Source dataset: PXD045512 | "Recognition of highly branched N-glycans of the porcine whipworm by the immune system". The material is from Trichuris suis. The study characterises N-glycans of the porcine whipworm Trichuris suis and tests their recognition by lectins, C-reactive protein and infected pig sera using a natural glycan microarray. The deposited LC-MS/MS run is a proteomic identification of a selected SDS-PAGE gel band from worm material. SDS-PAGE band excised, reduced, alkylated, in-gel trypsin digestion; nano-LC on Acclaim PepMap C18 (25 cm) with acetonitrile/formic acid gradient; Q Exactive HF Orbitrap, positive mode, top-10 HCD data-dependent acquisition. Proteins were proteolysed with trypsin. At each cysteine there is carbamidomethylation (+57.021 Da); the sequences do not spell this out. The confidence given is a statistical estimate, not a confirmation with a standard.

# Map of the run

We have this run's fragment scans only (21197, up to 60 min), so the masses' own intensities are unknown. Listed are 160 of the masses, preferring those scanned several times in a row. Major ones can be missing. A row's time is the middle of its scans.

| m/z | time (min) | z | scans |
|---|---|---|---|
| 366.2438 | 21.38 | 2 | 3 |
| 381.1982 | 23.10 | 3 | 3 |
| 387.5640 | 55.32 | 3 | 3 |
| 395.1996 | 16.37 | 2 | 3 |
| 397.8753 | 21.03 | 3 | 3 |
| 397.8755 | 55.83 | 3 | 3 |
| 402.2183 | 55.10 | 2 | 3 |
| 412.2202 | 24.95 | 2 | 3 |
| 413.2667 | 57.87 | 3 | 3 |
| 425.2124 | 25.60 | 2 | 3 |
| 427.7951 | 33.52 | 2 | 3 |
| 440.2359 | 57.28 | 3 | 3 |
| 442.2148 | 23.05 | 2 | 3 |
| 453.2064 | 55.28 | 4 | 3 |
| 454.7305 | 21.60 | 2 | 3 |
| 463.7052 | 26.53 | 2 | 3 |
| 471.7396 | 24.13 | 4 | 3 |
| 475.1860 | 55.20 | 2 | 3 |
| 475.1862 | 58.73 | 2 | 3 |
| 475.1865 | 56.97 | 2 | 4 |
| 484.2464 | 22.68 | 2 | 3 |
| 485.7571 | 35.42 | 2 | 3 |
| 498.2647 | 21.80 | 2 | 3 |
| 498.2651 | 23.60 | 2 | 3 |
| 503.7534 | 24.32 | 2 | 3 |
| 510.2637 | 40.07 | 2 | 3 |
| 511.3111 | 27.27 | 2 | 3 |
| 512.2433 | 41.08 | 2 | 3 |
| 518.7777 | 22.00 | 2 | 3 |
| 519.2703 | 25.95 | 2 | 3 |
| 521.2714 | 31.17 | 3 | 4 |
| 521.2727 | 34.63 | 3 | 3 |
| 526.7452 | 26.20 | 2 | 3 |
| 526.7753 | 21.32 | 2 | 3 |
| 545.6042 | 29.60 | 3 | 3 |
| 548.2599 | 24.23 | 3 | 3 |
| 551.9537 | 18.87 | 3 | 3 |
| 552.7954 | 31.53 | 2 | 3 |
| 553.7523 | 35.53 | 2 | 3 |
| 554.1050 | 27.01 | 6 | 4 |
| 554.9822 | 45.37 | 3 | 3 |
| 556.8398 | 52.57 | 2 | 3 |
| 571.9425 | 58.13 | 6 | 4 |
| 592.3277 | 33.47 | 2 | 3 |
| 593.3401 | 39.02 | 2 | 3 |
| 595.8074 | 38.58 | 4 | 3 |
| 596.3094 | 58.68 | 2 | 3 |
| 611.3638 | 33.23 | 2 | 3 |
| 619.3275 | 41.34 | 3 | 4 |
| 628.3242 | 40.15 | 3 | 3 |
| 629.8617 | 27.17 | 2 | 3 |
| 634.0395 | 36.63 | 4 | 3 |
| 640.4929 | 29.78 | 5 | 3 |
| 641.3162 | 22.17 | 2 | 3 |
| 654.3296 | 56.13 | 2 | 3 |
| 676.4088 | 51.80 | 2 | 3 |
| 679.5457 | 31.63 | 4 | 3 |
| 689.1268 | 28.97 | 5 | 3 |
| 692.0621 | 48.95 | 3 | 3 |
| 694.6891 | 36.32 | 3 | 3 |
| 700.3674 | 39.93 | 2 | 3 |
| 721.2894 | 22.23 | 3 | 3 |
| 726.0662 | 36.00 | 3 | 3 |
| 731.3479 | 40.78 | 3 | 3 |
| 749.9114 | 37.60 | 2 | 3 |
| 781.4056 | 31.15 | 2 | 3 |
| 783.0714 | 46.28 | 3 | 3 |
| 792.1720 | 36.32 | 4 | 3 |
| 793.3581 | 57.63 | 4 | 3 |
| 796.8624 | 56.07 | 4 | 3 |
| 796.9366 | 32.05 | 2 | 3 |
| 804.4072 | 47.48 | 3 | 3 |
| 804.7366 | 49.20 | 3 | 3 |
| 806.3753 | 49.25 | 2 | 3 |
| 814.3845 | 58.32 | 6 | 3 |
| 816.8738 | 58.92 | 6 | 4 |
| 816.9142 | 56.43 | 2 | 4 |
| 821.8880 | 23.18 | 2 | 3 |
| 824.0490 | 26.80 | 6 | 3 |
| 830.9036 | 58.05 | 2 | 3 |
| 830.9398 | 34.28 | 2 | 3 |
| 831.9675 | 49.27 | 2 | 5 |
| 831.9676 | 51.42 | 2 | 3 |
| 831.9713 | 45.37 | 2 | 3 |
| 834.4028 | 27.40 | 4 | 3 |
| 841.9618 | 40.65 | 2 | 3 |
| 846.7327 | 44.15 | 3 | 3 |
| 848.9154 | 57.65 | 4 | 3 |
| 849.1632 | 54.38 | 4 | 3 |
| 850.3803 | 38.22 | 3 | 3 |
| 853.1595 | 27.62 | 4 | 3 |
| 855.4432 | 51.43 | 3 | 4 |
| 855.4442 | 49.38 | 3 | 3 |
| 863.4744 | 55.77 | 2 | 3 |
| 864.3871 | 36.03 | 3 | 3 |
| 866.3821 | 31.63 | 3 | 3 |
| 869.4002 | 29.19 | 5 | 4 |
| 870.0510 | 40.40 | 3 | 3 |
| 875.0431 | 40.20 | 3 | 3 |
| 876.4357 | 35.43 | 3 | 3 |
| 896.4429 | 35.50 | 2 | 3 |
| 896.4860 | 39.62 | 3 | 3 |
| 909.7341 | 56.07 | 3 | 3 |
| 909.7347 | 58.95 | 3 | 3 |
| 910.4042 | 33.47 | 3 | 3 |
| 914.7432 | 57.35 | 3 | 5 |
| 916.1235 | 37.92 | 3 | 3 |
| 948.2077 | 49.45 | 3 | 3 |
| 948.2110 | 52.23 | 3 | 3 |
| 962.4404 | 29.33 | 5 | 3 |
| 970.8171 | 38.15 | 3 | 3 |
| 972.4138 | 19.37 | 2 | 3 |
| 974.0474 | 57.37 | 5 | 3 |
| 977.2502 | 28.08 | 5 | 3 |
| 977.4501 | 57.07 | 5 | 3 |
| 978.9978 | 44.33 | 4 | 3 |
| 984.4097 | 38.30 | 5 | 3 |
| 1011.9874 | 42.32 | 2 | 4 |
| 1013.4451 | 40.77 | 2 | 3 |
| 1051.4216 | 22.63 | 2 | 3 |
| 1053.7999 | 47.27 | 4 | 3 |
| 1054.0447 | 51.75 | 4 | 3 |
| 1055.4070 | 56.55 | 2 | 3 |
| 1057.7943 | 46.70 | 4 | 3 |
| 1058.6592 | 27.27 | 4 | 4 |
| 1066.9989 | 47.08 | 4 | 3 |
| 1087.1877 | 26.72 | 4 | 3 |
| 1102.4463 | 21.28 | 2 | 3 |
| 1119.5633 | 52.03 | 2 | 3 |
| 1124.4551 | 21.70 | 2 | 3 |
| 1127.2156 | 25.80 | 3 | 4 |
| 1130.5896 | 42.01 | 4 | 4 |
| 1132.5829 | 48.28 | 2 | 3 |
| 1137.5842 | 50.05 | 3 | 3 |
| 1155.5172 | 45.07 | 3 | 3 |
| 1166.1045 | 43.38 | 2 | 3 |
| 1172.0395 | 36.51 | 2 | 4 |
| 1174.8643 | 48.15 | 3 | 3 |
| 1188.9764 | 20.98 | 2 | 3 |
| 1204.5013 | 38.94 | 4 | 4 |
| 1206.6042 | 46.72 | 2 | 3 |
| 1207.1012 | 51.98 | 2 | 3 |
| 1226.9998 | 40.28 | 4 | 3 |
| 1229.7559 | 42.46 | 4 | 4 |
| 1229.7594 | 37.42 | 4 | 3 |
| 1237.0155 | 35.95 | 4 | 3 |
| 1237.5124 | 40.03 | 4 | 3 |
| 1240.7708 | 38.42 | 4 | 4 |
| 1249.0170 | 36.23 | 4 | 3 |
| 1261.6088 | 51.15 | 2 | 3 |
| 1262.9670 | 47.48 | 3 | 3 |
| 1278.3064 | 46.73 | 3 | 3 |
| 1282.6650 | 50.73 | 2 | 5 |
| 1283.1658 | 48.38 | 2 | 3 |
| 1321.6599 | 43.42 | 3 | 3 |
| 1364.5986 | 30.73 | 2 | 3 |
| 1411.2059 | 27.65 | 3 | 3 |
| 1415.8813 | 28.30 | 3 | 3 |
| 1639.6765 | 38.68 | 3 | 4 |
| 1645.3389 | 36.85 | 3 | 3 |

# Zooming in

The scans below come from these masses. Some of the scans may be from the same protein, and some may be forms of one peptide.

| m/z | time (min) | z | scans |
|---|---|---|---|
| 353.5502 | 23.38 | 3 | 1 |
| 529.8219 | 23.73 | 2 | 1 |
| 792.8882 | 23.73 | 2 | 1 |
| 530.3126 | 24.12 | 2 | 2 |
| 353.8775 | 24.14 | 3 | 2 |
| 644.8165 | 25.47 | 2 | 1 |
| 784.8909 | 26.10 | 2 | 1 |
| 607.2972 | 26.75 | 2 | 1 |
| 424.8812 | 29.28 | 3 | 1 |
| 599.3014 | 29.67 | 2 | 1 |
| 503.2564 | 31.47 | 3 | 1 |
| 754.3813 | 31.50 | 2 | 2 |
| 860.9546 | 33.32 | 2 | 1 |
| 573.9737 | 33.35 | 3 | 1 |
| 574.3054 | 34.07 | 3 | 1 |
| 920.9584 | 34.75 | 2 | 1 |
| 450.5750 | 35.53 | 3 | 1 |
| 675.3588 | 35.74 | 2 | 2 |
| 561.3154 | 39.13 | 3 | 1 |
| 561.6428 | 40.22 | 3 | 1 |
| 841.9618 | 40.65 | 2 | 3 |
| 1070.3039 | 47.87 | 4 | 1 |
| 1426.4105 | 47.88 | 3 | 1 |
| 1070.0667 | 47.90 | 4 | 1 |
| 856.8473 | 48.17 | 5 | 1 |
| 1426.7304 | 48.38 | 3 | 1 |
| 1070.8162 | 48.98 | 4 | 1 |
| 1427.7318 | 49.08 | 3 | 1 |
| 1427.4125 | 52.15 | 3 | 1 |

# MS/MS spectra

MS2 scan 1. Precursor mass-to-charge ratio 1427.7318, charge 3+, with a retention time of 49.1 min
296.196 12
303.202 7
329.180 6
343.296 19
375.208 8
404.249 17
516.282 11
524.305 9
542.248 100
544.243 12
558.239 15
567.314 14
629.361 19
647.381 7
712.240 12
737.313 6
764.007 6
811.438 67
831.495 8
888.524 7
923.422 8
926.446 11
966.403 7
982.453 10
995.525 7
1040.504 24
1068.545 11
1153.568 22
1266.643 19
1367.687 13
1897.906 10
Best hit: LSLYVALAGVQPSWCLPVVLDVGTENETLLNDPFYTGVK isolated at M+3
Reliability: 0.40
Could also be: LSLYVALAGVQ[Deamidated]PSWCLPVVLDVGTENETLLNDPFYTGVK isolated at M+2, 0.25; LSLYVALAGVQPSWCLPVVLDVGTEN[Deamidated]ETLLNDPFYTGVK isolated at M+2, 0.25
Protein: Malic enzyme (M514_03287, A0A085NL52) (or a close relative)
Fragment matches, taking the likeliest candidate:
- 296.196: b3-H2O+
- 303.202: y3+
- 404.249: y4+
- 524.305: int PVVLD
- 567.314: y5+
- 629.361: b6-H2O+
- 647.381: b6+
- 811.438: y7+
- 831.495: b8+
- 888.524: b9+
- 926.446: y8+
- 1040.504: y9+
- 1153.568: y10+
- 1897.906: y17+

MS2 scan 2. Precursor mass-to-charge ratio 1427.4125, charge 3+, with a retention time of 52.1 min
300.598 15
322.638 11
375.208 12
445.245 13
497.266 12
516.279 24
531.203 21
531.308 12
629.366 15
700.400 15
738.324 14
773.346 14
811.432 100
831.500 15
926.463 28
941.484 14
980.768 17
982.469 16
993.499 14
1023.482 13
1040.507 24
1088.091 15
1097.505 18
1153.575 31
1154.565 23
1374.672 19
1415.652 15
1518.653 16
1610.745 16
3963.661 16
Best hit: LSLYVALAGVQPSWCLPVVLDVGTENQTLLNDPFYTGVK isolated at M+3
Reliability: 0.40
Could also be: LSLYVALAGVQPSWCLPVVLDVGTEN[Deamidated]QTLLNDPFYTGVK isolated at M+2, 0.15
Protein: Malic enzyme (M514_03287, A0A085NL52), if the peptide is right
Fragment matches, taking the likeliest candidate:
- 531.203: int PSWC
- 629.366: b6-H2O+
- 811.432: y7+
- 831.500: b8+
- 926.463: y8+
- 1023.482: y9-NH3+
- 1040.507: y9+

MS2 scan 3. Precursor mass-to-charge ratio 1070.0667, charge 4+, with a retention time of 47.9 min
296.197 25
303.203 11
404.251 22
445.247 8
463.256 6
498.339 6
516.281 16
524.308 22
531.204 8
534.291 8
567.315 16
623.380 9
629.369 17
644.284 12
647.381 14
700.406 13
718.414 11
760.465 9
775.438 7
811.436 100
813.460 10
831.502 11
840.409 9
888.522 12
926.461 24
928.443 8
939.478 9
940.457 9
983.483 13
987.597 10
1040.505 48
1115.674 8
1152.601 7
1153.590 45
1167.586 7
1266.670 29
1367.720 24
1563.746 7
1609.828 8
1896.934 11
Best hit: LSLYVALAGVQPSWCLPVVLDVGTENQTLLNDPFYTGVK
Reliability: 0.90
Could also be: none close
Protein: Malic enzyme (M514_03287, A0A085NL52)
Fragment matches:
- 296.197: b3-H2O+
- 303.203: y3+
- 404.251: y4+
- 463.256: int SLYV
- 524.308: int PVVLD
- 531.204: int PSWC
- 567.315: y5+
- 623.380: int PVVLDV
- 629.369: b6-H2O+
- 644.284: int PSWCL
- 647.381: b6+
- 760.465: b7+
- 811.436: y7+
- 831.502: b8+
- 888.522: b9+
- 926.461: y8+
- 940.457: y17-NH3++
- 987.597: b10+
- 1040.505: y9+
- 1153.590: y10+
- 1266.670: y11+
- 1367.720: y12+
- 1609.828: y14+
- 1896.934: y17+

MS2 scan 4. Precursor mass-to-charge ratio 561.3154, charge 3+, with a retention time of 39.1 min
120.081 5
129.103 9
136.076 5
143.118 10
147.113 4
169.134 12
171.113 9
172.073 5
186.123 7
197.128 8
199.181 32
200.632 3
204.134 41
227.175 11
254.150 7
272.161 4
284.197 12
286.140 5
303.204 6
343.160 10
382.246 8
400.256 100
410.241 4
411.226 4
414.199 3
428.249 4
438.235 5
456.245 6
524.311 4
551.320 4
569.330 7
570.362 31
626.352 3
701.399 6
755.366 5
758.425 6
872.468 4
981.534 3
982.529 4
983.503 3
Best hit: ILGLGDLGANGMGIPVGK
Reliability: 0.99
Could also be: none close
Protein: Malic enzyme (M514_03287, A0A085NL52)
Fragment matches:
- 129.103: y1-H2O+
- 143.118: int LG-CO
- 147.113: y1+
- 169.134: int PV-CO
- 171.113: int LG
- 172.073: int NG
- 186.123: y2-H2O+
- 197.128: int PV
- 199.181: a2+
- 200.632: y4++
- 204.134: y2+
- 227.175: b2+
- 254.150: int PVG
- 284.197: b3+
- 286.140: int LGD
- 303.204: y3+
- 343.160: int GLGD
- 382.246: y4-H2O+
- 400.256: y4+
- 551.320: b6-H2O+
- 569.330: b6+
- 570.362: y6+
- 701.399: y7+
- 758.425: y8+
- 872.468: y9+
- 981.534: b11+
- 982.529: b11+ isotope
- 983.503: y11-NH3+

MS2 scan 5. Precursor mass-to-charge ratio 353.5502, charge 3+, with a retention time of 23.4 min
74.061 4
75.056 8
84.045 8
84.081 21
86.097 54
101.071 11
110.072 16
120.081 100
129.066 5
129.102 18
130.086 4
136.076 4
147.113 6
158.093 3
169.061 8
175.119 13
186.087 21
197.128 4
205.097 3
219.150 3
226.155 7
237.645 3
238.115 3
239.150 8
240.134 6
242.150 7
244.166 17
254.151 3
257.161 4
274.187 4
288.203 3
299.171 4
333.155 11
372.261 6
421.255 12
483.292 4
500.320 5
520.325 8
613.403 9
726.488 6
Best hit: FGQILQKPK
Reliability: 0.99
Could also be: none close
Protein: Malic enzyme (M514_03287, A0A085NL52)
Fragment matches:
- 74.061: y1++
- 84.045: Q-NH3 immonium
- 84.081: K-NH3 immonium
- 86.097: L/I immonium
- 101.071: Q immonium
- 120.081: F immonium
- 129.102: y1-H2O+
- 130.086: y1-NH3+
- 147.113: y1+
- 158.093: int GQ-CO
- 186.087: int GQ
- 205.097: b2+
- 226.155: y2-H2O+
- 242.150: y4-NH3++
- 244.166: y2+
- 257.161: int QK
- 299.171: int GQI
- 333.155: b3+
- 372.261: y3+
- 483.292: y4-NH3+
- 500.320: y4+
- 613.403: y5+
- 726.488: y6+

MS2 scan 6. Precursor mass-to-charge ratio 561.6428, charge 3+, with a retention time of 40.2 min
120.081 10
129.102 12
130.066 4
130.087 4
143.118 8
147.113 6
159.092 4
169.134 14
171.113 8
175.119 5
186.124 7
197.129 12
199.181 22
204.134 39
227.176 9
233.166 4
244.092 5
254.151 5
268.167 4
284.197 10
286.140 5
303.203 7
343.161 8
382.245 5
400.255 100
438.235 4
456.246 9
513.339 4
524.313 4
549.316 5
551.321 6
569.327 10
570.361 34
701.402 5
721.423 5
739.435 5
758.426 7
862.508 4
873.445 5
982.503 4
Against scan 4, the neutral mass is about 0.98 Da heavier. Shared peaks include that scan's b6+, y1+, y2+, y3+, y4+, y6+, y7+ and y8+. Moved by the same mass: that scan's y9+ to 873.445.
Best hit: ILGLGDLGAN[Deamidated]GMGIPVGK
Reliability: 0.98
Could also be: none close
Protein: Malic enzyme (M514_03287, A0A085NL52)
Fragment matches:
- 129.102: y1-H2O+
- 130.087: y1-NH3+
- 143.118: int LG-CO
- 147.113: y1+
- 169.134: int PV-CO
- 171.113: int LG
- 186.124: y2-H2O+
- 197.129: int PV
- 199.181: a2+
- 204.134: y2+
- 227.176: b2+
- 244.092: int GAN[Deamidated]
- 254.151: int PVG
- 268.167: int GIP
- 284.197: b3+
- 286.140: int LGD
- 303.203: y3+
- 343.161: int GLGD
- 382.245: y4-H2O+
- 400.255: y4+
- 513.339: y5+
- 551.321: b6-H2O+
- 569.327: b6+
- 570.361: y6+
- 701.402: y7+
- 721.423: b8-H2O+
- 739.435: b8+
- 758.426: y8+
- 873.445: y9+

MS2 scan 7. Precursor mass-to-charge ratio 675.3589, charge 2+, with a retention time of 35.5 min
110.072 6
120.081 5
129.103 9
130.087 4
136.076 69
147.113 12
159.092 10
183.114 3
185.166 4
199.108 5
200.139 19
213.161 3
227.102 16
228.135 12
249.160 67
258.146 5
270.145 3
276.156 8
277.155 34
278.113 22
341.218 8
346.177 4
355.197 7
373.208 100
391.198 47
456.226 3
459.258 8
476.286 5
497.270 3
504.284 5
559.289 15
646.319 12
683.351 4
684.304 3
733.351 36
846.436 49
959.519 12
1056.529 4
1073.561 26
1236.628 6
Best hit: IYNILSSWPEK
Reliability: 0.99
Could also be: none close
Protein: Malic enzyme (M514_03287, A0A085NL52)
Fragment matches:
- 129.103: y1-H2O+
- 130.087: y1-NH3+
- 136.076: Y immonium
- 147.113: y1+
- 159.092: W immonium
- 199.108: int PE-CO
- 200.139: int NI-CO
- 227.102: int PE
- 228.135: int NI
- 249.160: a2+
- 258.146: y2-H2O+
- 276.156: y2+
- 277.155: b2+
- 278.113: int YN
- 341.218: int NIL
- 355.197: y3-H2O+
- 373.208: y3+
- 391.198: b3+
- 476.286: a4+
- 504.284: b4+
- 559.289: y4+
- 646.319: y5+
- 733.351: y6+
- 846.436: y7+
- 959.519: y8+
- 1056.529: y9-NH3+
- 1073.561: y9+
- 1236.628: y10+

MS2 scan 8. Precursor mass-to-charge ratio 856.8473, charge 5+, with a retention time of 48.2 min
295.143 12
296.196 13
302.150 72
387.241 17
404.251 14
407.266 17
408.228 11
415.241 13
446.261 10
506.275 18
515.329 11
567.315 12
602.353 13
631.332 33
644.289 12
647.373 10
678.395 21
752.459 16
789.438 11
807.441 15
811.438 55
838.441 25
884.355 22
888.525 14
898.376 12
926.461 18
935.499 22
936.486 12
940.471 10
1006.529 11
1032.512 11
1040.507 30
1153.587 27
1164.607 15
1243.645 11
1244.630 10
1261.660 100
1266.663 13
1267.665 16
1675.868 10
Best hit: LSLYVALAGVQPSWCLPVVLDVGTENETLLNDPFYTGVK isolated at M+2
Reliability: 0.45
Could also be: LSLYVALAGVQPSWCLPVVLDVGTEN[Deamidated]ETLLNDPFYTGVK isolated at M+1, 0.10
Protein: Malic enzyme (M514_03287, A0A085NL52) (or a close relative), if the peptide is right
Fragment matches, taking the likeliest candidate:
- 296.196: b3-H2O+
- 404.251: y4+
- 567.315: y5+
- 644.289: int PSWCL
- 647.373: b6+
- 811.438: y7+
- 888.525: b9+
- 926.461: y8+
- 940.471: y17-H2O++
- 1040.507: y9+
- 1153.587: y10+
- 1266.663: y11+
- 1267.665: y11+ isotope

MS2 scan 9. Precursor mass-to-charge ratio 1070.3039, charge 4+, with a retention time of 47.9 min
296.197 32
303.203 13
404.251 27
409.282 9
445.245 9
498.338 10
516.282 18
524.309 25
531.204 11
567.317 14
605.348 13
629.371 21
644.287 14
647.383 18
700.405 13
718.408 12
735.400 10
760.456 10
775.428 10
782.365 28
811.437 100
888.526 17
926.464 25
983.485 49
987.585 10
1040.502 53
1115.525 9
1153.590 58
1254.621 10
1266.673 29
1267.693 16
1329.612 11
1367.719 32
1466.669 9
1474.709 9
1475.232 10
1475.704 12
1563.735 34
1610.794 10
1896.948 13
Best hit: LSLYVALAGVQPSWCLPVVLDVGTENETLLNDPFYTGVK
Reliability: 0.90
Could also be: none close
Protein: Malic enzyme (M514_03287, A0A085NL52) (or a close relative)
Fragment matches:
- 296.197: b3-H2O+
- 303.203: y3+
- 404.251: y4+
- 409.282: int LPVV
- 524.309: int PVVLD
- 531.204: int PSWC
- 567.317: y5+
- 629.371: b6-H2O+
- 644.287: int PSWCL
- 647.383: b6+
- 760.456: b7+
- 811.437: y7+
- 888.526: b9+
- 926.464: y8+
- 987.585: b10+
- 1040.502: y9+
- 1153.590: y10+
- 1266.673: y11+
- 1367.719: y12+
- 1610.794: y14+

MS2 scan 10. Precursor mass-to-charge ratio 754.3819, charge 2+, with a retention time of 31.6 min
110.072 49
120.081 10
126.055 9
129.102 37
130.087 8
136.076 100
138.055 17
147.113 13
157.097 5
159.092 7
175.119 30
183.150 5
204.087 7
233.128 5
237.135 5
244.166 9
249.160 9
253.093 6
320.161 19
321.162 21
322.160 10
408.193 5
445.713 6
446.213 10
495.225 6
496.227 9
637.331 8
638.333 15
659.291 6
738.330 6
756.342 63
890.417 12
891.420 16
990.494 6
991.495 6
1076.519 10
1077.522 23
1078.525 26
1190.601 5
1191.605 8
Best hit: GVYISVHDFTVDR
Reliability: 0.90
Could also be: none close
Protein: Malic enzyme (M514_03287, A0A085NL52)
Fragment matches:
- 110.072: H immonium
- 120.081: F immonium
- 129.102: a2+
- 136.076: Y immonium
- 157.097: b2+
- 175.119: y1+
- 237.135: int VH
- 253.093: int HD
- 320.161: b3+
- 637.331: y5+

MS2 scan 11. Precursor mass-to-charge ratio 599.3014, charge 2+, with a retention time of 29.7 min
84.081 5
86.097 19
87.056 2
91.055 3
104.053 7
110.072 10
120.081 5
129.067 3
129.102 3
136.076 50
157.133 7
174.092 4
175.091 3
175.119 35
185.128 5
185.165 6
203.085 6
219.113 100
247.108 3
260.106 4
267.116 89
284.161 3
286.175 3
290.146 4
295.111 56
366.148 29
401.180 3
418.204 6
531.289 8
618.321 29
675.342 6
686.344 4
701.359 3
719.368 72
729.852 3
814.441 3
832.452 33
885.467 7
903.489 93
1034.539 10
Best hit: YMALTSLQDR
Reliability: 0.99
Could also be: none close
Protein: Malic enzyme (M514_03287, A0A085NL52)
Fragment matches:
- 86.097: L/I immonium
- 104.053: M immonium
- 136.076: Y immonium
- 157.133: int AL-CO
- 175.091: int MA-CO
- 175.119: y1+
- 185.128: int AL
- 203.085: int MA
- 267.116: a2+
- 286.175: int ALT
- 290.146: y2+
- 295.111: b2+
- 366.148: b3+
- 401.180: y3-NH3+
- 418.204: y3+
- 531.289: y4+
- 618.321: y5+
- 701.359: y6-H2O+
- 719.368: y6+
- 814.441: y7-H2O+
- 832.452: y7+
- 903.489: y8+
- 1034.539: y9+

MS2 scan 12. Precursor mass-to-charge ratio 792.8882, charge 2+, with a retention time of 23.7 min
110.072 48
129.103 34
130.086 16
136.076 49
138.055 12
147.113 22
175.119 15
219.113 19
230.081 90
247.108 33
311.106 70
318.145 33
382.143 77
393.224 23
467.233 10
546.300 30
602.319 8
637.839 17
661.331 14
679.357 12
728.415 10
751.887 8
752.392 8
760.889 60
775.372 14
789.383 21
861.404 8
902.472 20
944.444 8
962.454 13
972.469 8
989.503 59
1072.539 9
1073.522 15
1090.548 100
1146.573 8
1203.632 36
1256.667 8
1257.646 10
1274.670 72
Best hit: YM[Oxidation]ALTSLQDRNEK
Reliability: 0.99
Could also be: none close
Protein: Malic enzyme (M514_03287, A0A085NL52)
Fragment matches:
- 129.103: y1-H2O+
- 130.086: y1-NH3+
- 136.076: Y immonium
- 147.113: y1+
- 247.108: b2-CH4SO+
- 311.106: b2+
- 318.145: b3-CH4SO+
- 382.143: b3+
- 546.300: y4+
- 602.319: y10++
- 637.839: y11++
- 661.331: y5+
- 760.889: p-CH4SO++
- 789.383: y6+
- 902.472: y7+
- 972.469: y8-NH3+
- 989.503: y8+
- 1072.539: y9-H2O+
- 1073.522: y9-NH3+
- 1090.548: y9+
- 1203.632: y10+
- 1256.667: y11-H2O+
- 1257.646: y11-NH3+
- 1274.670: y11+

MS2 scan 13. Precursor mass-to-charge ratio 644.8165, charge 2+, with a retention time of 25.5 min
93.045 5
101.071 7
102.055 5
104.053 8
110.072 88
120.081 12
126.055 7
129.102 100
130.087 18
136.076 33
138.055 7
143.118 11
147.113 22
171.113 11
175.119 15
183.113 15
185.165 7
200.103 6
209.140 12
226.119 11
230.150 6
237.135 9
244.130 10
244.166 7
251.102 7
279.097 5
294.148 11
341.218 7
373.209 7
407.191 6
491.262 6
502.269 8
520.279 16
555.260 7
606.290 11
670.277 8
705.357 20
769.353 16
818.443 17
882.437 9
Best hit: YDKLVDNFM[Oxidation]K
Reliability: 0.99
Could also be: none close
Protein: Malic enzyme (M514_03287, A0A085NL52)
Fragment matches:
- 104.053: M immonium
- 120.081: F immonium
- 129.102: y1-H2O+
- 130.087: y1-NH3+
- 136.076: Y immonium
- 147.113: y1+
- 230.150: y2-CH4SO+
- 251.102: a2+
- 279.097: b2+
- 294.148: y2+
- 407.191: b3+
- 491.262: y4-CH4SO+
- 502.269: b4-H2O+
- 520.279: b4+
- 555.260: y4+
- 606.290: y5-CH4SO+
- 705.357: y6-CH4SO+
- 769.353: y6+
- 818.443: y7-CH4SO+
- 882.437: y7+

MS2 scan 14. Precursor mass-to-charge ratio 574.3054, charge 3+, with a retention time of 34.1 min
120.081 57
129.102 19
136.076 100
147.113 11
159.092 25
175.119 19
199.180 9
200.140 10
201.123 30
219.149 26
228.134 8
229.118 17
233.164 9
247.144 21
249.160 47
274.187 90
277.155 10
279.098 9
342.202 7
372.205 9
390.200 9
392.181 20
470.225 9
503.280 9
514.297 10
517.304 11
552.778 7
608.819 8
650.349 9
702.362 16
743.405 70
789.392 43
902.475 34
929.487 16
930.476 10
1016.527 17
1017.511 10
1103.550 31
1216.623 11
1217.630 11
Best hit: IYN[Deamidated]ILSSWPEKDVR
Reliability: 0.80
Could also be: IYNILSSWPEKDVR isolated at M+1, 0.10
Protein: Malic enzyme (M514_03287, A0A085NL52)
Fragment matches, taking the likeliest candidate:
- 136.076: Y immonium
- 159.092: W immonium
- 175.119: y1+
- 201.123: int LS
- 229.118: int N[Deamidated]I
- 249.160: a2+
- 274.187: y2+
- 277.155: b2+
- 279.098: int YN[Deamidated]
- 342.202: int N[Deamidated]IL
- 372.205: y6++
- 392.181: b3+
- 470.225: int PEKD
- 517.304: y4+
- 608.819: y10++
- 743.405: y6+
- 929.487: y7+
- 1016.527: y8+
- 1103.550: y9+
- 1216.623: y10+
- 1217.630: y10+ isotope

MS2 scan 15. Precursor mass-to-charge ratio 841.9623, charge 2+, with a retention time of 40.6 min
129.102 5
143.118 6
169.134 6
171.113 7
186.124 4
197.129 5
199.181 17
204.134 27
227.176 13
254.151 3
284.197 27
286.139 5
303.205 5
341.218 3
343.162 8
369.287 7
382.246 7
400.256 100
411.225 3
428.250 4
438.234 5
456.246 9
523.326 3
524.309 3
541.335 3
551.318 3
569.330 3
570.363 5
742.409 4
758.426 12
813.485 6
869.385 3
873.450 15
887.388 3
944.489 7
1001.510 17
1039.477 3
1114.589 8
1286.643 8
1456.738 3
Same neutral mass as scan 6, in a different charge state and at about the same time. Shared peaks include that scan's b3+, b6+, y2+, y3+, y4+, y6+, y8+ and y9+.
Best hit: ILGLGDLGAN[Deamidated]GMGIPVGK
Reliability: 0.99
Could also be: none close
Protein: Malic enzyme (M514_03287, A0A085NL52)
Fragment matches:
- 129.102: y1-H2O+
- 143.118: int LG-CO
- 169.134: int PV-CO
- 171.113: int LG
- 186.124: y2-H2O+
- 197.129: int PV
- 199.181: a2+
- 204.134: y2+
- 227.176: b2+
- 254.151: int PVG
- 284.197: b3+
- 286.139: int LGD
- 303.205: y3+
- 341.218: int LGLG
- 343.162: int GLGD
- 382.246: y4-H2O+
- 400.256: y4+
- 541.335: a6+
- 551.318: b6-H2O+
- 569.330: b6+
- 570.363: y6+
- 758.426: y8+
- 873.450: y9+
- 944.489: y10+
- 1001.510: y11+
- 1114.589: y12+
- 1286.643: y14+
- 1456.738: y16+

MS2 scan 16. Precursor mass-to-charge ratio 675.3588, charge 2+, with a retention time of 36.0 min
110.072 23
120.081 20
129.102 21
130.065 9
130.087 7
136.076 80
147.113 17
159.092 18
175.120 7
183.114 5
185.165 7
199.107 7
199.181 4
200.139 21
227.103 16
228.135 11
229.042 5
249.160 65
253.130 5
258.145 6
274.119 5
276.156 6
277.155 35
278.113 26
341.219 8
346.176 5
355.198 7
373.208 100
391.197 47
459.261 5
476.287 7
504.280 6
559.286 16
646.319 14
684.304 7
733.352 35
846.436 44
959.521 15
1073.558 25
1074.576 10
Same precursor as scan 7. Shared peaks include that scan's y2+, y3+, y4+, y5+, y6+, y7+, y8+ and y9+.
Best hit: IYNILSSWPEK
Reliability: 0.99
Could also be: none close
Protein: Malic enzyme (M514_03287, A0A085NL52)
Fragment matches:
- 129.102: y1-H2O+
- 130.087: y1-NH3+
- 136.076: Y immonium
- 147.113: y1+
- 159.092: W immonium
- 199.107: int PE-CO
- 200.139: int NI-CO
- 227.103: int PE
- 228.135: int NI
- 249.160: a2+
- 258.145: y2-H2O+
- 274.119: int SW
- 276.156: y2+
- 277.155: b2+
- 278.113: int YN
- 341.219: int NIL
- 355.198: y3-H2O+
- 373.208: y3+
- 391.197: b3+
- 476.287: a4+
- 504.280: b4+
- 559.286: y4+
- 646.319: y5+
- 733.352: y6+
- 846.436: y7+
- 959.521: y8+
- 1073.558: y9+

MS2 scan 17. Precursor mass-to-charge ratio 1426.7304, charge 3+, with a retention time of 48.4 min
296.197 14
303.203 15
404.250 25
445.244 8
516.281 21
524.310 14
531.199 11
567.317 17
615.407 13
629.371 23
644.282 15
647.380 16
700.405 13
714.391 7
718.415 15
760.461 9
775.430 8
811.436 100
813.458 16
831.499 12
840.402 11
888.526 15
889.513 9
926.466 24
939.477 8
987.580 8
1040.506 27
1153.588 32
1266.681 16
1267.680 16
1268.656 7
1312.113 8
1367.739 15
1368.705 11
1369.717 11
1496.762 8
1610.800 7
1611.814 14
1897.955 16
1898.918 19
The same neutral mass as scan 9, at another charge. Shared peaks include scan 9's y5+, y7+, y8+, y9+, y10+, y11+, y12+ and y14+.
Best hit: LSLYVALAGVQPSWCLPVVLDVGTENETLLNDPFYTGVK
Reliability: 0.90
Could also be: none close
Protein: Malic enzyme (M514_03287, A0A085NL52) (or a close relative)
Fragment matches:
- 296.197: b3-H2O+
- 303.203: y3+
- 404.250: y4+
- 524.310: int PVVLD
- 531.199: int PSWC
- 567.317: y5+
- 629.371: b6-H2O+
- 647.380: b6+
- 714.391: y6+
- 760.461: b7+
- 811.436: y7+
- 831.499: b8+
- 888.526: b9+
- 926.466: y8+
- 987.580: b10+
- 1040.506: y9+
- 1153.588: y10+
- 1266.681: y11+
- 1267.680: y11+ isotope
- 1367.739: y12+
- 1496.762: y13+
- 1610.800: y14+
- 1611.814: y14+ isotope
- 1897.955: y17+

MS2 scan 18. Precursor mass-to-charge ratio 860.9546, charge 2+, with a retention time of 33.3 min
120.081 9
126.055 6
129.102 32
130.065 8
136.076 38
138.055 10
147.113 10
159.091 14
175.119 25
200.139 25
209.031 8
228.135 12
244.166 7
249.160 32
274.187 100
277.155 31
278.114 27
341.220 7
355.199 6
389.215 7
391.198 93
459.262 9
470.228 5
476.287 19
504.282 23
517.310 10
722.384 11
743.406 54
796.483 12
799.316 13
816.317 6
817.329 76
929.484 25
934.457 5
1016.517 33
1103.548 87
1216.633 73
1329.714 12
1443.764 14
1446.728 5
Best hit: IYNILSSWPEKDVR isolated at M+1
Reliability: 0.99
Could also be: none close
Protein: Malic enzyme (M514_03287, A0A085NL52)
Fragment matches:
- 136.076: Y immonium
- 159.091: W immonium
- 175.119: y1+
- 200.139: int NI-CO
- 228.135: int NI
- 249.160: a2+
- 274.187: y2+
- 277.155: b2+
- 278.114: int YN
- 341.220: int NIL
- 355.199: int PEK
- 389.215: y3+
- 391.198: b3+
- 470.228: int PEKD
- 476.287: a4+
- 504.282: b4+
- 517.310: y4+
- 722.384: y12++
- 743.406: y6+
- 929.484: y7+
- 1016.517: y8+
- 1103.548: y9+
- 1216.633: y10+
- 1329.714: y11+
- 1443.764: y12+
- 1446.728: b12+

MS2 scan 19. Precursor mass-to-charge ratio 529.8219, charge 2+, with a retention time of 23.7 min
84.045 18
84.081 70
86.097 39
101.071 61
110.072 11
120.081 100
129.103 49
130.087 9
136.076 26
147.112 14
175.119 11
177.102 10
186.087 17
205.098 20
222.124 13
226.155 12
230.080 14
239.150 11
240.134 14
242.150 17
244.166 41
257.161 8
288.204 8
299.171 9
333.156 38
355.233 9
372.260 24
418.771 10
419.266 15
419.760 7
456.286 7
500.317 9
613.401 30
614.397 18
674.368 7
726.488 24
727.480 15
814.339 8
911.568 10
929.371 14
The same neutral mass as scan 5, at another charge and at about the same time. Shared peaks include that scan's b2+, b3+, y1+, y2+, y3+, y4+, y5+ and y6+.
Best hit: FGQILQKPK
Reliability: 0.99
Could also be: none close
Protein: Malic enzyme (M514_03287, A0A085NL52)
Fragment matches:
- 84.045: Q-NH3 immonium
- 84.081: K-NH3 immonium
- 86.097: L/I immonium
- 101.071: Q immonium
- 120.081: F immonium
- 129.103: y1-H2O+
- 130.087: y1-NH3+
- 147.112: y1+
- 177.102: a2+
- 186.087: int GQ
- 205.098: b2+
- 226.155: y2-H2O+
- 242.150: y4-NH3++
- 244.166: y2+
- 257.161: int QK
- 299.171: int GQI
- 333.156: b3+
- 355.233: y3-NH3+
- 372.260: y3+
- 419.266: y7-NH3++
- 456.286: y8++
- 500.317: y4+
- 613.401: y5+
- 726.488: y6+
- 911.568: y8+

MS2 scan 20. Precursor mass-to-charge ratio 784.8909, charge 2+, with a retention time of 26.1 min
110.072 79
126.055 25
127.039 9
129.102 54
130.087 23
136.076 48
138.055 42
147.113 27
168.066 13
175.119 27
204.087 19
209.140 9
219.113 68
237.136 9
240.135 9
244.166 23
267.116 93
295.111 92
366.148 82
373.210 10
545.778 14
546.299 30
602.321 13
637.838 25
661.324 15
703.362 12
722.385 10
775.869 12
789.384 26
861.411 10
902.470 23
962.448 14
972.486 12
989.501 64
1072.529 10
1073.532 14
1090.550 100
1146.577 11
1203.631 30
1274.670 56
Against scan 12, the neutral mass is about 15.99 Da lighter. Recurring here: scan 12's y6+, y7+, y8+, y9+, y10+, y10++, y11+ and y11++. Moved by the same mass: that scan's b2+ to 295.111, b3+ to 366.148.
Best hit: YMALTSLQDRNEK
Reliability: 0.99
Could also be: none close
Protein: Malic enzyme (M514_03287, A0A085NL52)
Fragment matches:
- 129.102: y1-H2O+
- 130.087: y1-NH3+
- 136.076: Y immonium
- 147.113: y1+
- 267.116: a2+
- 295.111: b2+
- 366.148: b3+
- 373.210: int ALTS
- 545.778: y9++
- 546.299: y4+
- 602.321: y10++
- 637.838: y11++
- 661.324: y5+
- 703.362: y12++
- 789.384: y6+
- 902.470: y7+
- 989.501: y8+
- 1072.529: y9-H2O+
- 1073.532: y9-NH3+
- 1090.550: y9+
- 1203.631: y10+
- 1274.670: y11+

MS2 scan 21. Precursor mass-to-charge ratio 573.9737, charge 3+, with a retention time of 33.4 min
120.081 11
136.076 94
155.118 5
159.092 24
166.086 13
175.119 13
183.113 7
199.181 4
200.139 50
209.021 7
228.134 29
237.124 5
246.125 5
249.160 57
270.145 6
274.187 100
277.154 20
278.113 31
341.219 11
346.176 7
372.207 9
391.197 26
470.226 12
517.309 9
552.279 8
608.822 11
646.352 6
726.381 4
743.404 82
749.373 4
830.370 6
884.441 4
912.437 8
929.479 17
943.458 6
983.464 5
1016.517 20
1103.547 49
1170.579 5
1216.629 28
Relative to scan 7, the neutral mass is about 370.20 Da heavier. The peaks in common include scan 7's b2+ and b3+. Moved by the same mass: scan 7's y1+ to 517.309 (y4+ here), y2+ to 646.352 (y5+ here), y3+ to 743.404 (y6+ here), y4+ to 929.479 (y7+ here), y5+ to 1016.517 (y8+ here).
Best hit: IYNILSSWPEKDVR
Reliability: 0.99
Could also be: none close
Protein: Malic enzyme (M514_03287, A0A085NL52)
Fragment matches:
- 136.076: Y immonium
- 159.092: W immonium
- 175.119: y1+
- 200.139: int NI-CO
- 228.134: int NI
- 249.160: a2+
- 274.187: y2+
- 277.154: b2+
- 278.113: int YN
- 341.219: int NIL
- 372.207: y6++
- 391.197: b3+
- 470.226: int PEKD
- 517.309: y4+
- 552.279: y9++
- 608.822: y10++
- 646.352: y5+
- 726.381: y6-NH3+
- 743.404: y6+
- 929.479: y7+
- 1016.517: y8+
- 1103.547: y9+
- 1216.629: y10+

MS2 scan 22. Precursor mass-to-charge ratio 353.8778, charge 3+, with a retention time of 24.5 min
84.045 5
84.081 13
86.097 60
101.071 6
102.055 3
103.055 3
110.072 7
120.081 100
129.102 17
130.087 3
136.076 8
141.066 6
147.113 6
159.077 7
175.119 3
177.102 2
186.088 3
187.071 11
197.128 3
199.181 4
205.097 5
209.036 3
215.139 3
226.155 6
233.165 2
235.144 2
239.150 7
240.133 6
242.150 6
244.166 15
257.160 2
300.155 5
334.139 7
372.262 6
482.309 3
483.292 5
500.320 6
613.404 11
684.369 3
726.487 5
Against scan 19, this peptide measures about 0.98 Da heavier. Shared peaks include scan 19's b2+, y1+, y2+, y3+, y4+, y5+ and y6+. Shifted by that mass: that scan's b3+ to 334.139.
Best hit: FGQ[Deamidated]ILQKPK
Reliability: 0.98
Could also be: none close
Protein: Malic enzyme (M514_03287, A0A085NL52)
Fragment matches:
- 84.045: Q-NH3 immonium
- 84.081: K-NH3 immonium
- 86.097: L/I immonium
- 101.071: Q immonium
- 120.081: F immonium
- 129.102: y1-H2O+
- 130.087: y1-NH3+
- 147.113: y1+
- 159.077: int GQ[Deamidated]-CO
- 177.102: a2+
- 187.071: int GQ[Deamidated]
- 205.097: b2+
- 226.155: y2-H2O+
- 242.150: y4-NH3++
- 244.166: y2+
- 257.160: int QK
- 300.155: int GQ[Deamidated]I
- 334.139: b3+
- 372.262: y3+
- 482.309: y4-H2O+
- 483.292: y4-NH3+
- 500.320: y4+
- 613.404: y5+
- 726.487: y6+

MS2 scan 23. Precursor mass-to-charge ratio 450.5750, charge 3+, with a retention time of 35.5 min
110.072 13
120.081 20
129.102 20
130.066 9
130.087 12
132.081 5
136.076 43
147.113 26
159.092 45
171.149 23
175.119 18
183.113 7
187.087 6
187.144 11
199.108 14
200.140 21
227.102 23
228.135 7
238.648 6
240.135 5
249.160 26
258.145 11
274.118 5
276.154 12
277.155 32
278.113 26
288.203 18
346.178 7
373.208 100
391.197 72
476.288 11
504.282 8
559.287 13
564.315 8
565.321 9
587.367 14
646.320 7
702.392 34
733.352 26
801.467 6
The same neutral mass as scan 7, in a different charge state and at about the same time. Recurring here: that scan's b3+, b4+, y1+, y2+, y3+, y4+, y5+ and y6+.
Best hit: IYNILSSWPEK
Reliability: 0.99
Could also be: none close
Protein: Malic enzyme (M514_03287, A0A085NL52)
Fragment matches:
- 129.102: y1-H2O+
- 130.087: y1-NH3+
- 136.076: Y immonium
- 147.113: y1+
- 159.092: W immonium
- 199.108: int PE-CO
- 200.140: int NI-CO
- 227.102: int PE
- 228.135: int NI
- 249.160: a2+
- 258.145: y2-H2O+
- 274.118: int SW
- 276.154: y2+
- 277.155: b2+
- 278.113: int YN
- 373.208: y3+
- 391.197: b3+
- 476.288: a4+
- 504.282: b4+
- 559.287: y4+
- 646.320: y5+
- 733.352: y6+

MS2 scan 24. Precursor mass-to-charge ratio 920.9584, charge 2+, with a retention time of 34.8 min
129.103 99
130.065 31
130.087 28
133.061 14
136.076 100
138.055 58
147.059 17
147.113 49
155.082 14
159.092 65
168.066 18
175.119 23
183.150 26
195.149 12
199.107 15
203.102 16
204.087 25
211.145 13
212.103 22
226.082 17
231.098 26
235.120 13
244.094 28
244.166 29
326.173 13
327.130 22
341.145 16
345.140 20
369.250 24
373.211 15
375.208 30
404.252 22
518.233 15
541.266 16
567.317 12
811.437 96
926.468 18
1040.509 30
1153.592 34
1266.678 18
Relative to scan 17, the neutral mass is about 2437.27 Da lighter. Recurring here: scan 17's y4+, y5+, y7+, y8+, y9+, y10+ and y11+.
Best hit: TENETLLNDPFYTGVK
Reliability: 0.99
Could also be: none close
Protein: Malic enzyme (M514_03287, A0A085NL52) (or a close relative)
Fragment matches:
- 129.103: y1-H2O+
- 130.087: y1-NH3+
- 136.076: Y immonium
- 147.113: y1+
- 203.102: a2+
- 226.082: int EN-H2O
- 231.098: b2+
- 244.094: int EN
- 327.130: b3-H2O+
- 345.140: b3+
- 404.252: y4+
- 567.317: y5+
- 811.437: y7+
- 926.468: y8+
- 1040.509: y9+
- 1153.592: y10+
- 1266.678: y11+

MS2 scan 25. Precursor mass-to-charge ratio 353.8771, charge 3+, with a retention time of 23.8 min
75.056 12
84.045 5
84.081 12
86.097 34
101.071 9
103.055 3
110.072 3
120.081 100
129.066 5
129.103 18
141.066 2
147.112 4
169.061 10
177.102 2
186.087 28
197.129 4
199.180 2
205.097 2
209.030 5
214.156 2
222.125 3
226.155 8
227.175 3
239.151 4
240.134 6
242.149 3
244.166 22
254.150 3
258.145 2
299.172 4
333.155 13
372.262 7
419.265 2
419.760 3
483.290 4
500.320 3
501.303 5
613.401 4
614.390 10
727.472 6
The same precursor as scan 22. A modification may sit on another residue here, which would move the fragments between the two sites. Shared peaks include scan 22's b2+, y1+, y2+ and y3+.
Best hit: FGQILQ[Deamidated]KPK
Reliability: 0.98
Could also be: none close
Protein: Malic enzyme (M514_03287, A0A085NL52)
Fragment matches:
- 84.045: Q-NH3 immonium
- 84.081: K-NH3 immonium
- 86.097: L/I immonium
- 101.071: Q immonium
- 120.081: F immonium
- 129.103: y1-H2O+
- 147.112: y1+
- 177.102: a2+
- 186.087: int GQ
- 199.180: int IL-CO
- 205.097: b2+
- 214.156: int QI-CO
- 226.155: y2-H2O+
- 227.175: int IL
- 242.149: int QI
- 244.166: y2+
- 258.145: int Q[Deamidated]K
- 299.172: int GQI
- 333.155: b3+
- 372.262: y3+
- 419.760: y7-NH3++
- 483.290: y4-H2O+
- 501.303: y4+
- 614.390: y5+
- 727.472: y6+

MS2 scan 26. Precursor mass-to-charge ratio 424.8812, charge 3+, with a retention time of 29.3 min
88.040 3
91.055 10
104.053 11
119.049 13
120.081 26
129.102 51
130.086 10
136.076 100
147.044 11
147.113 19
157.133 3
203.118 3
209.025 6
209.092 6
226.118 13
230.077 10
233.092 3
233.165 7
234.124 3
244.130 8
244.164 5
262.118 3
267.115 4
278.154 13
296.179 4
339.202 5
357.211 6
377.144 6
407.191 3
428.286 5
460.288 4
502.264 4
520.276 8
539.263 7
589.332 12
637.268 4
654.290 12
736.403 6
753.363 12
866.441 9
Relative to scan 13, the neutral mass is about 16.00 Da lighter. Shared peaks include scan 13's b3+, b4+ and y1+. Shifted by that mass: scan 13's y2+ to 278.154, y4+ to 539.263, y6+ to 753.363, y7+ to 866.441.
Best hit: YDKLVDNFMK
Reliability: 0.99
Could also be: none close
Protein: Malic enzyme (M514_03287, A0A085NL52)
Fragment matches:
- 88.040: D immonium
- 104.053: M immonium
- 120.081: F immonium
- 129.102: y1-H2O+
- 130.086: y1-NH3+
- 136.076: Y immonium
- 147.113: y1+
- 230.077: int DN
- 234.124: int NF-CO
- 244.130: int DK
- 262.118: int NF
- 278.154: y2+
- 357.211: int DKL
- 377.144: int DNF
- 407.191: b3+
- 502.264: b4-H2O+
- 520.276: b4+
- 539.263: y4+
- 637.268: y5-NH3+
- 654.290: y5+
- 753.363: y6+
- 866.441: y7+

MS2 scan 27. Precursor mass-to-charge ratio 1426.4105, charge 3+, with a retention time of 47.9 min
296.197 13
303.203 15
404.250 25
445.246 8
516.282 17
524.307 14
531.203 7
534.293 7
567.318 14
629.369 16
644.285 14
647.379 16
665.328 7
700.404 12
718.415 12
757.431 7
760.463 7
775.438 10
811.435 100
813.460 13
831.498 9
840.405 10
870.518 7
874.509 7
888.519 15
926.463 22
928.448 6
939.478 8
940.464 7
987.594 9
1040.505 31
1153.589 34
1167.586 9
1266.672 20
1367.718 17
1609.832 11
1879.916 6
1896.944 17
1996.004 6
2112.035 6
The same neutral mass as scan 3, at another charge and at about the same time. Recurring here: that scan's y7+, y8+, y9+, y10+, y11+, y12+, y14+ and y17+.
Best hit: LSLYVALAGVQPSWCLPVVLDVGTENQTLLNDPFYTGVK
Reliability: 0.90
Could also be: none close
Protein: Malic enzyme (M514_03287, A0A085NL52)
Fragment matches:
- 296.197: b3-H2O+
- 303.203: y3+
- 404.250: y4+
- 524.307: int PVVLD
- 531.203: int PSWC
- 567.318: y5+
- 629.369: b6-H2O+
- 644.285: int PSWCL
- 647.379: b6+
- 665.328: int PFYTGV
- 760.463: b7+
- 811.435: y7+
- 831.498: b8+
- 888.519: b9+
- 926.463: y8+
- 940.464: y17-NH3++
- 987.594: b10+
- 1040.505: y9+
- 1153.589: y10+
- 1266.672: y11+
- 1367.718: y12+
- 1609.832: y14+
- 1879.916: y17-NH3+
- 1896.944: y17+
- 1996.004: y18+

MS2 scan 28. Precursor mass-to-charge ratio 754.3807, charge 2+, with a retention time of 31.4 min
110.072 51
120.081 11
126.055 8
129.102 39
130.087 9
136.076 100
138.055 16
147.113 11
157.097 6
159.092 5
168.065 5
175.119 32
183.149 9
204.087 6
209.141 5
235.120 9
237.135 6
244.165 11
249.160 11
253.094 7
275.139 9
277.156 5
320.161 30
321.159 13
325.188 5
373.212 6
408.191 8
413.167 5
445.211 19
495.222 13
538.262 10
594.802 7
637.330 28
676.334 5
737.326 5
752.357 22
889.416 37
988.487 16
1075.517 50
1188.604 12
Same precursor as scan 10 and at about the same time. Shared peaks include that scan's b2+, b3+, y1+ and y5+.
Best hit: GVYISVHDFTVDR
Reliability: 0.99
Could also be: none close
Protein: Malic enzyme (M514_03287, A0A085NL52)
Fragment matches:
- 110.072: H immonium
- 120.081: F immonium
- 129.102: a2+
- 136.076: Y immonium
- 157.097: b2+
- 175.119: y1+
- 209.141: int VH-CO
- 237.135: int VH
- 249.160: int YI-CO
- 253.094: int HD
- 277.156: int YI
- 320.161: b3+
- 445.211: y7++
- 538.262: y9++
- 594.802: y10++
- 637.330: y5+
- 676.334: y11++
- 752.357: y6+
- 889.416: y7+
- 988.487: y8+
- 1075.517: y9+
- 1188.604: y10+

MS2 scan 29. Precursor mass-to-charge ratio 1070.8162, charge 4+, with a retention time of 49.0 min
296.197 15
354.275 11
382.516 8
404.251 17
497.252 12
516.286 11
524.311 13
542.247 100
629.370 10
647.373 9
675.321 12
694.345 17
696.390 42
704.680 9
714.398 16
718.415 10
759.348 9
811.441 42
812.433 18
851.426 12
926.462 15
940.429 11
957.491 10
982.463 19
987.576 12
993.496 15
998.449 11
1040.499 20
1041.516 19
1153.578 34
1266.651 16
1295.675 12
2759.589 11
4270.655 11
Best hit: LSLYVALAGVQPSWCLPVVLDVGTENQTLLNDPFYTGVK isolated at M+3
Reliability: 0.55
Could also be: none close
Protein: Malic enzyme (M514_03287, A0A085NL52), if the peptide is right
Fragment matches:
- 296.197: b3-H2O+
- 404.251: y4+
- 629.370: b6-H2O+
- 647.373: b6+
- 811.441: y7+
- 926.462: y8+
- 987.576: b10+
- 1040.499: y9+
- 1153.578: y10+
- 1266.651: y11+

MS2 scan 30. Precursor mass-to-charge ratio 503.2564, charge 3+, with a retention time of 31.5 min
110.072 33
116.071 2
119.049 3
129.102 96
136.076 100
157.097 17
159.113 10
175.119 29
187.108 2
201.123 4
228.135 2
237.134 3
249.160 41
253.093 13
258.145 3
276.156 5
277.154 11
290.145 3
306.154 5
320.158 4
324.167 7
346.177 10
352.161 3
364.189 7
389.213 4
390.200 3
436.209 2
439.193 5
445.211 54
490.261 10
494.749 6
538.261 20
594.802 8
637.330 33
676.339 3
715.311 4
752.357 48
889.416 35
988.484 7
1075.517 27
Same neutral mass as scan 28, at another charge and at about the same time. The peaks in common include scan 28's y6+, y7+, y7++, y8+, y9+, y9++, y10++ and y11++.
Best hit: GVYISVHDFTVDR
Reliability: 0.99
Could also be: none close
Protein: Malic enzyme (M514_03287, A0A085NL52)
Fragment matches:
- 110.072: H immonium
- 129.102: a2+
- 136.076: Y immonium
- 157.097: b2+
- 159.113: int SV-CO
- 175.119: y1+
- 187.108: int SV
- 201.123: int IS
- 237.134: int VH
- 249.160: int YI-CO
- 253.093: int HD
- 277.154: int YI
- 290.145: y2+
- 306.154: int SVH-H2O
- 320.158: b3+
- 324.167: int SVH
- 346.177: int YIS-H2O
- 352.161: int VHD
- 364.189: int YIS
- 389.213: y3+
- 436.209: y7-H2O++
- 439.193: int SVHD
- 445.211: y7++
- 490.261: y4+
- 494.749: y8++
- 538.261: y9++
- 594.802: y10++
- 637.330: y5+
- 676.339: y11++
- 752.357: y6+
- 889.416: y7+
- 988.484: y8+
- 1075.517: y9+

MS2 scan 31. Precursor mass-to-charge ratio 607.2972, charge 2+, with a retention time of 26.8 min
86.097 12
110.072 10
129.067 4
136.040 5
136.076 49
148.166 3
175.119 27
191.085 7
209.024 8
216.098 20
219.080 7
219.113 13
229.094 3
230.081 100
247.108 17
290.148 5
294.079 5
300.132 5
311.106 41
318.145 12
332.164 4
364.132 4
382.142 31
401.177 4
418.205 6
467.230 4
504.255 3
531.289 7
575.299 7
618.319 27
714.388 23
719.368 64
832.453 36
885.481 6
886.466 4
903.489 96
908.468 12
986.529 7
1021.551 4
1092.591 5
Against scan 11, the neutral mass is about 15.99 Da heavier. Recurring here: scan 11's y1+, y2+, y3+, y4+, y5+, y6+, y7+ and y8+. Shifted by that mass: scan 11's b2+ to 311.106, b3+ to 382.142.
Best hit: YM[Oxidation]ALTSLQDR
Reliability: 0.99
Could also be: none close
Protein: Malic enzyme (M514_03287, A0A085NL52)
Fragment matches:
- 86.097: L/I immonium
- 136.076: Y immonium
- 175.119: y1+
- 191.085: int M[Oxidation]A-CO
- 219.080: int M[Oxidation]A
- 247.108: b2-CH4SO+
- 290.148: y2+
- 311.106: b2+
- 318.145: b3-CH4SO+
- 332.164: int M[Oxidation]AL
- 364.132: b3-H2O+
- 382.142: b3+
- 401.177: y3-NH3+
- 418.205: y3+
- 531.289: y4+
- 575.299: p-CH4SO++
- 618.319: y5+
- 719.368: y6+
- 832.453: y7+
- 885.481: y8-H2O+
- 886.466: y8-NH3+
- 903.489: y8+
- 986.529: y9-CH4SO+
Likely also present: TNVNGGAIAIGHPLGASGGR (3+), giving b2+ 216.098, y6+ 504.255, y8+ 714.388, y10+ 908.468, y11+ 1021.551, y12+ 1092.591

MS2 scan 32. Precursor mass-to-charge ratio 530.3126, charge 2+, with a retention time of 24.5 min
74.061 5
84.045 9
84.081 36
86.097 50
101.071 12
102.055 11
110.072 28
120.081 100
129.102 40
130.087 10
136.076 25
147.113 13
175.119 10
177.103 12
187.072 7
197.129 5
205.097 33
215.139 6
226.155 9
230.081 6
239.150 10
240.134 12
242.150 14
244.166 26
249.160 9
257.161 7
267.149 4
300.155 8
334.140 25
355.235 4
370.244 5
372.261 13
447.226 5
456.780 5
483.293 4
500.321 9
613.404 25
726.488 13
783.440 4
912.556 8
The same neutral mass as scan 22, at another charge and at about the same time. Recurring here: scan 22's b2+, b3+, y1+, y2+, y3+, y4+, y5+ and y6+.
Best hit: FGQ[Deamidated]ILQKPK
Reliability: 0.99
Could also be: none close
Protein: Malic enzyme (M514_03287, A0A085NL52)
Fragment matches:
- 84.045: Q-NH3 immonium
- 84.081: K-NH3 immonium
- 86.097: L/I immonium
- 101.071: Q immonium
- 120.081: F immonium
- 129.102: y1-H2O+
- 130.087: y1-NH3+
- 147.113: y1+
- 177.103: a2+
- 187.072: int GQ[Deamidated]
- 205.097: b2+
- 226.155: y2-H2O+
- 242.150: y4-NH3++
- 244.166: y2+
- 257.161: int QK
- 300.155: int GQ[Deamidated]I
- 334.140: b3+
- 355.235: y3-NH3+
- 370.244: int LQK
- 372.261: y3+
- 447.226: b4+
- 456.780: y8++
- 483.293: y4-NH3+
- 500.321: y4+
- 613.404: y5+
- 726.488: y6+
- 912.556: y8+

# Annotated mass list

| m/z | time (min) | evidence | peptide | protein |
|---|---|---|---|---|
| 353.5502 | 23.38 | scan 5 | FGQILQKPK | Malic enzyme (A0A085NL52) |
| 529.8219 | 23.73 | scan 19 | FGQILQKPK | Malic enzyme (A0A085NL52) |
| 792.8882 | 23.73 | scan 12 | YM[Oxidation]ALTSLQDRNEK | Malic enzyme (A0A085NL52) |
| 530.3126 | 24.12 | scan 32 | FGQ[Deamidated]ILQKPK | Malic enzyme (A0A085NL52) |
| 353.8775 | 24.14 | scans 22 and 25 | FGQ[Deamidated]ILQKPK | Malic enzyme (A0A085NL52) |
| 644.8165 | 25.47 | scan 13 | YDKLVDNFM[Oxidation]K | Malic enzyme (A0A085NL52) |
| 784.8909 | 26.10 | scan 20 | YMALTSLQDRNEK | Malic enzyme (A0A085NL52) |
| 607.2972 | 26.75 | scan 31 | YM[Oxidation]ALTSLQDR | Malic enzyme (A0A085NL52) |
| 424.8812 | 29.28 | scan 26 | YDKLVDNFMK | Malic enzyme (A0A085NL52) |
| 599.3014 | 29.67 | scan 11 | YMALTSLQDR | Malic enzyme (A0A085NL52) |
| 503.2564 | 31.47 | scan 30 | GVYISVHDFTVDR | Malic enzyme (A0A085NL52) |
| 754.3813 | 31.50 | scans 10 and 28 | GVYISVHDFTVDR | Malic enzyme (A0A085NL52) |
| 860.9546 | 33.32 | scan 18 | IYNILSSWPEKDVR isolated at M+1 | Malic enzyme (A0A085NL52) |
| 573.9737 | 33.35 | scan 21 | IYNILSSWPEKDVR | Malic enzyme (A0A085NL52) |
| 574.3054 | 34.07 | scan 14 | IYN[Deamidated]ILSSWPEKDVR (uncertain) | Malic enzyme (A0A085NL52) |
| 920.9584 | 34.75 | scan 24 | TENETLLNDPFYTGVK | Malic enzyme (A0A085NL52) (or a close relative) |
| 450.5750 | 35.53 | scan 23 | IYNILSSWPEK | Malic enzyme (A0A085NL52) |
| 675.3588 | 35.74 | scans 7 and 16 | IYNILSSWPEK | Malic enzyme (A0A085NL52) |
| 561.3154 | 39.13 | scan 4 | ILGLGDLGANGMGIPVGK | Malic enzyme (A0A085NL52) |
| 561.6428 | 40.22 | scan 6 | ILGLGDLGAN[Deamidated]GMGIPVGK | Malic enzyme (A0A085NL52) |
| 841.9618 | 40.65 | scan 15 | ILGLGDLGAN[Deamidated]GMGIPVGK | Malic enzyme (A0A085NL52) |
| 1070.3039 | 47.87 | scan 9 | LSLYVALAGVQPSWCLPVVLDVGTENETLLNDPFYTGVK | Malic enzyme (A0A085NL52) (or a close relative) |
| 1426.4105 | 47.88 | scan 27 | LSLYVALAGVQPSWCLPVVLDVGTENQTLLNDPFYTGVK | Malic enzyme (A0A085NL52) |
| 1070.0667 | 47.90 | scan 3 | LSLYVALAGVQPSWCLPVVLDVGTENQTLLNDPFYTGVK | Malic enzyme (A0A085NL52) |
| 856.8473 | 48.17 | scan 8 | LSLYVALAGVQPSWCLPVVLDVGTENETLLNDPFYTGVK isolated at M+2 (only a guess) | Malic enzyme (A0A085NL52) (or a close relative), if the peptide is right |
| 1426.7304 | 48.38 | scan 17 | LSLYVALAGVQPSWCLPVVLDVGTENETLLNDPFYTGVK | Malic enzyme (A0A085NL52) (or a close relative) |
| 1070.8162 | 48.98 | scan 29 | LSLYVALAGVQPSWCLPVVLDVGTENQTLLNDPFYTGVK isolated at M+3 (uncertain) | Malic enzyme (A0A085NL52), if the peptide is right |
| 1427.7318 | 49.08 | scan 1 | LSLYVALAGVQPSWCLPVVLDVGTENETLLNDPFYTGVK isolated at M+3 (uncertain) | Malic enzyme (A0A085NL52) (or a close relative) |
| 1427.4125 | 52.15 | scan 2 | LSLYVALAGVQPSWCLPVVLDVGTENQTLLNDPFYTGVK isolated at M+3 (only a guess) | Malic enzyme (A0A085NL52), if the peptide is right |

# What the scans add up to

- Scans 1, 3, 4, 5, 6, 7, 9, 10, 11, 12, 13, 14, 15, 16, 17, 18, 19, 20, 21, 22, 23, 24, 25, 26, 27, 28, 30, 31 and 32: 11 peptides of Malic enzyme (M514_03287, A0A085NL52). These scans cover residues 99-111, 140-175, 185-241 and 250-259 of its 591 residues. 2 of the peptides could also come from a close relative. Scans 2, 8 and 29 may belong here too.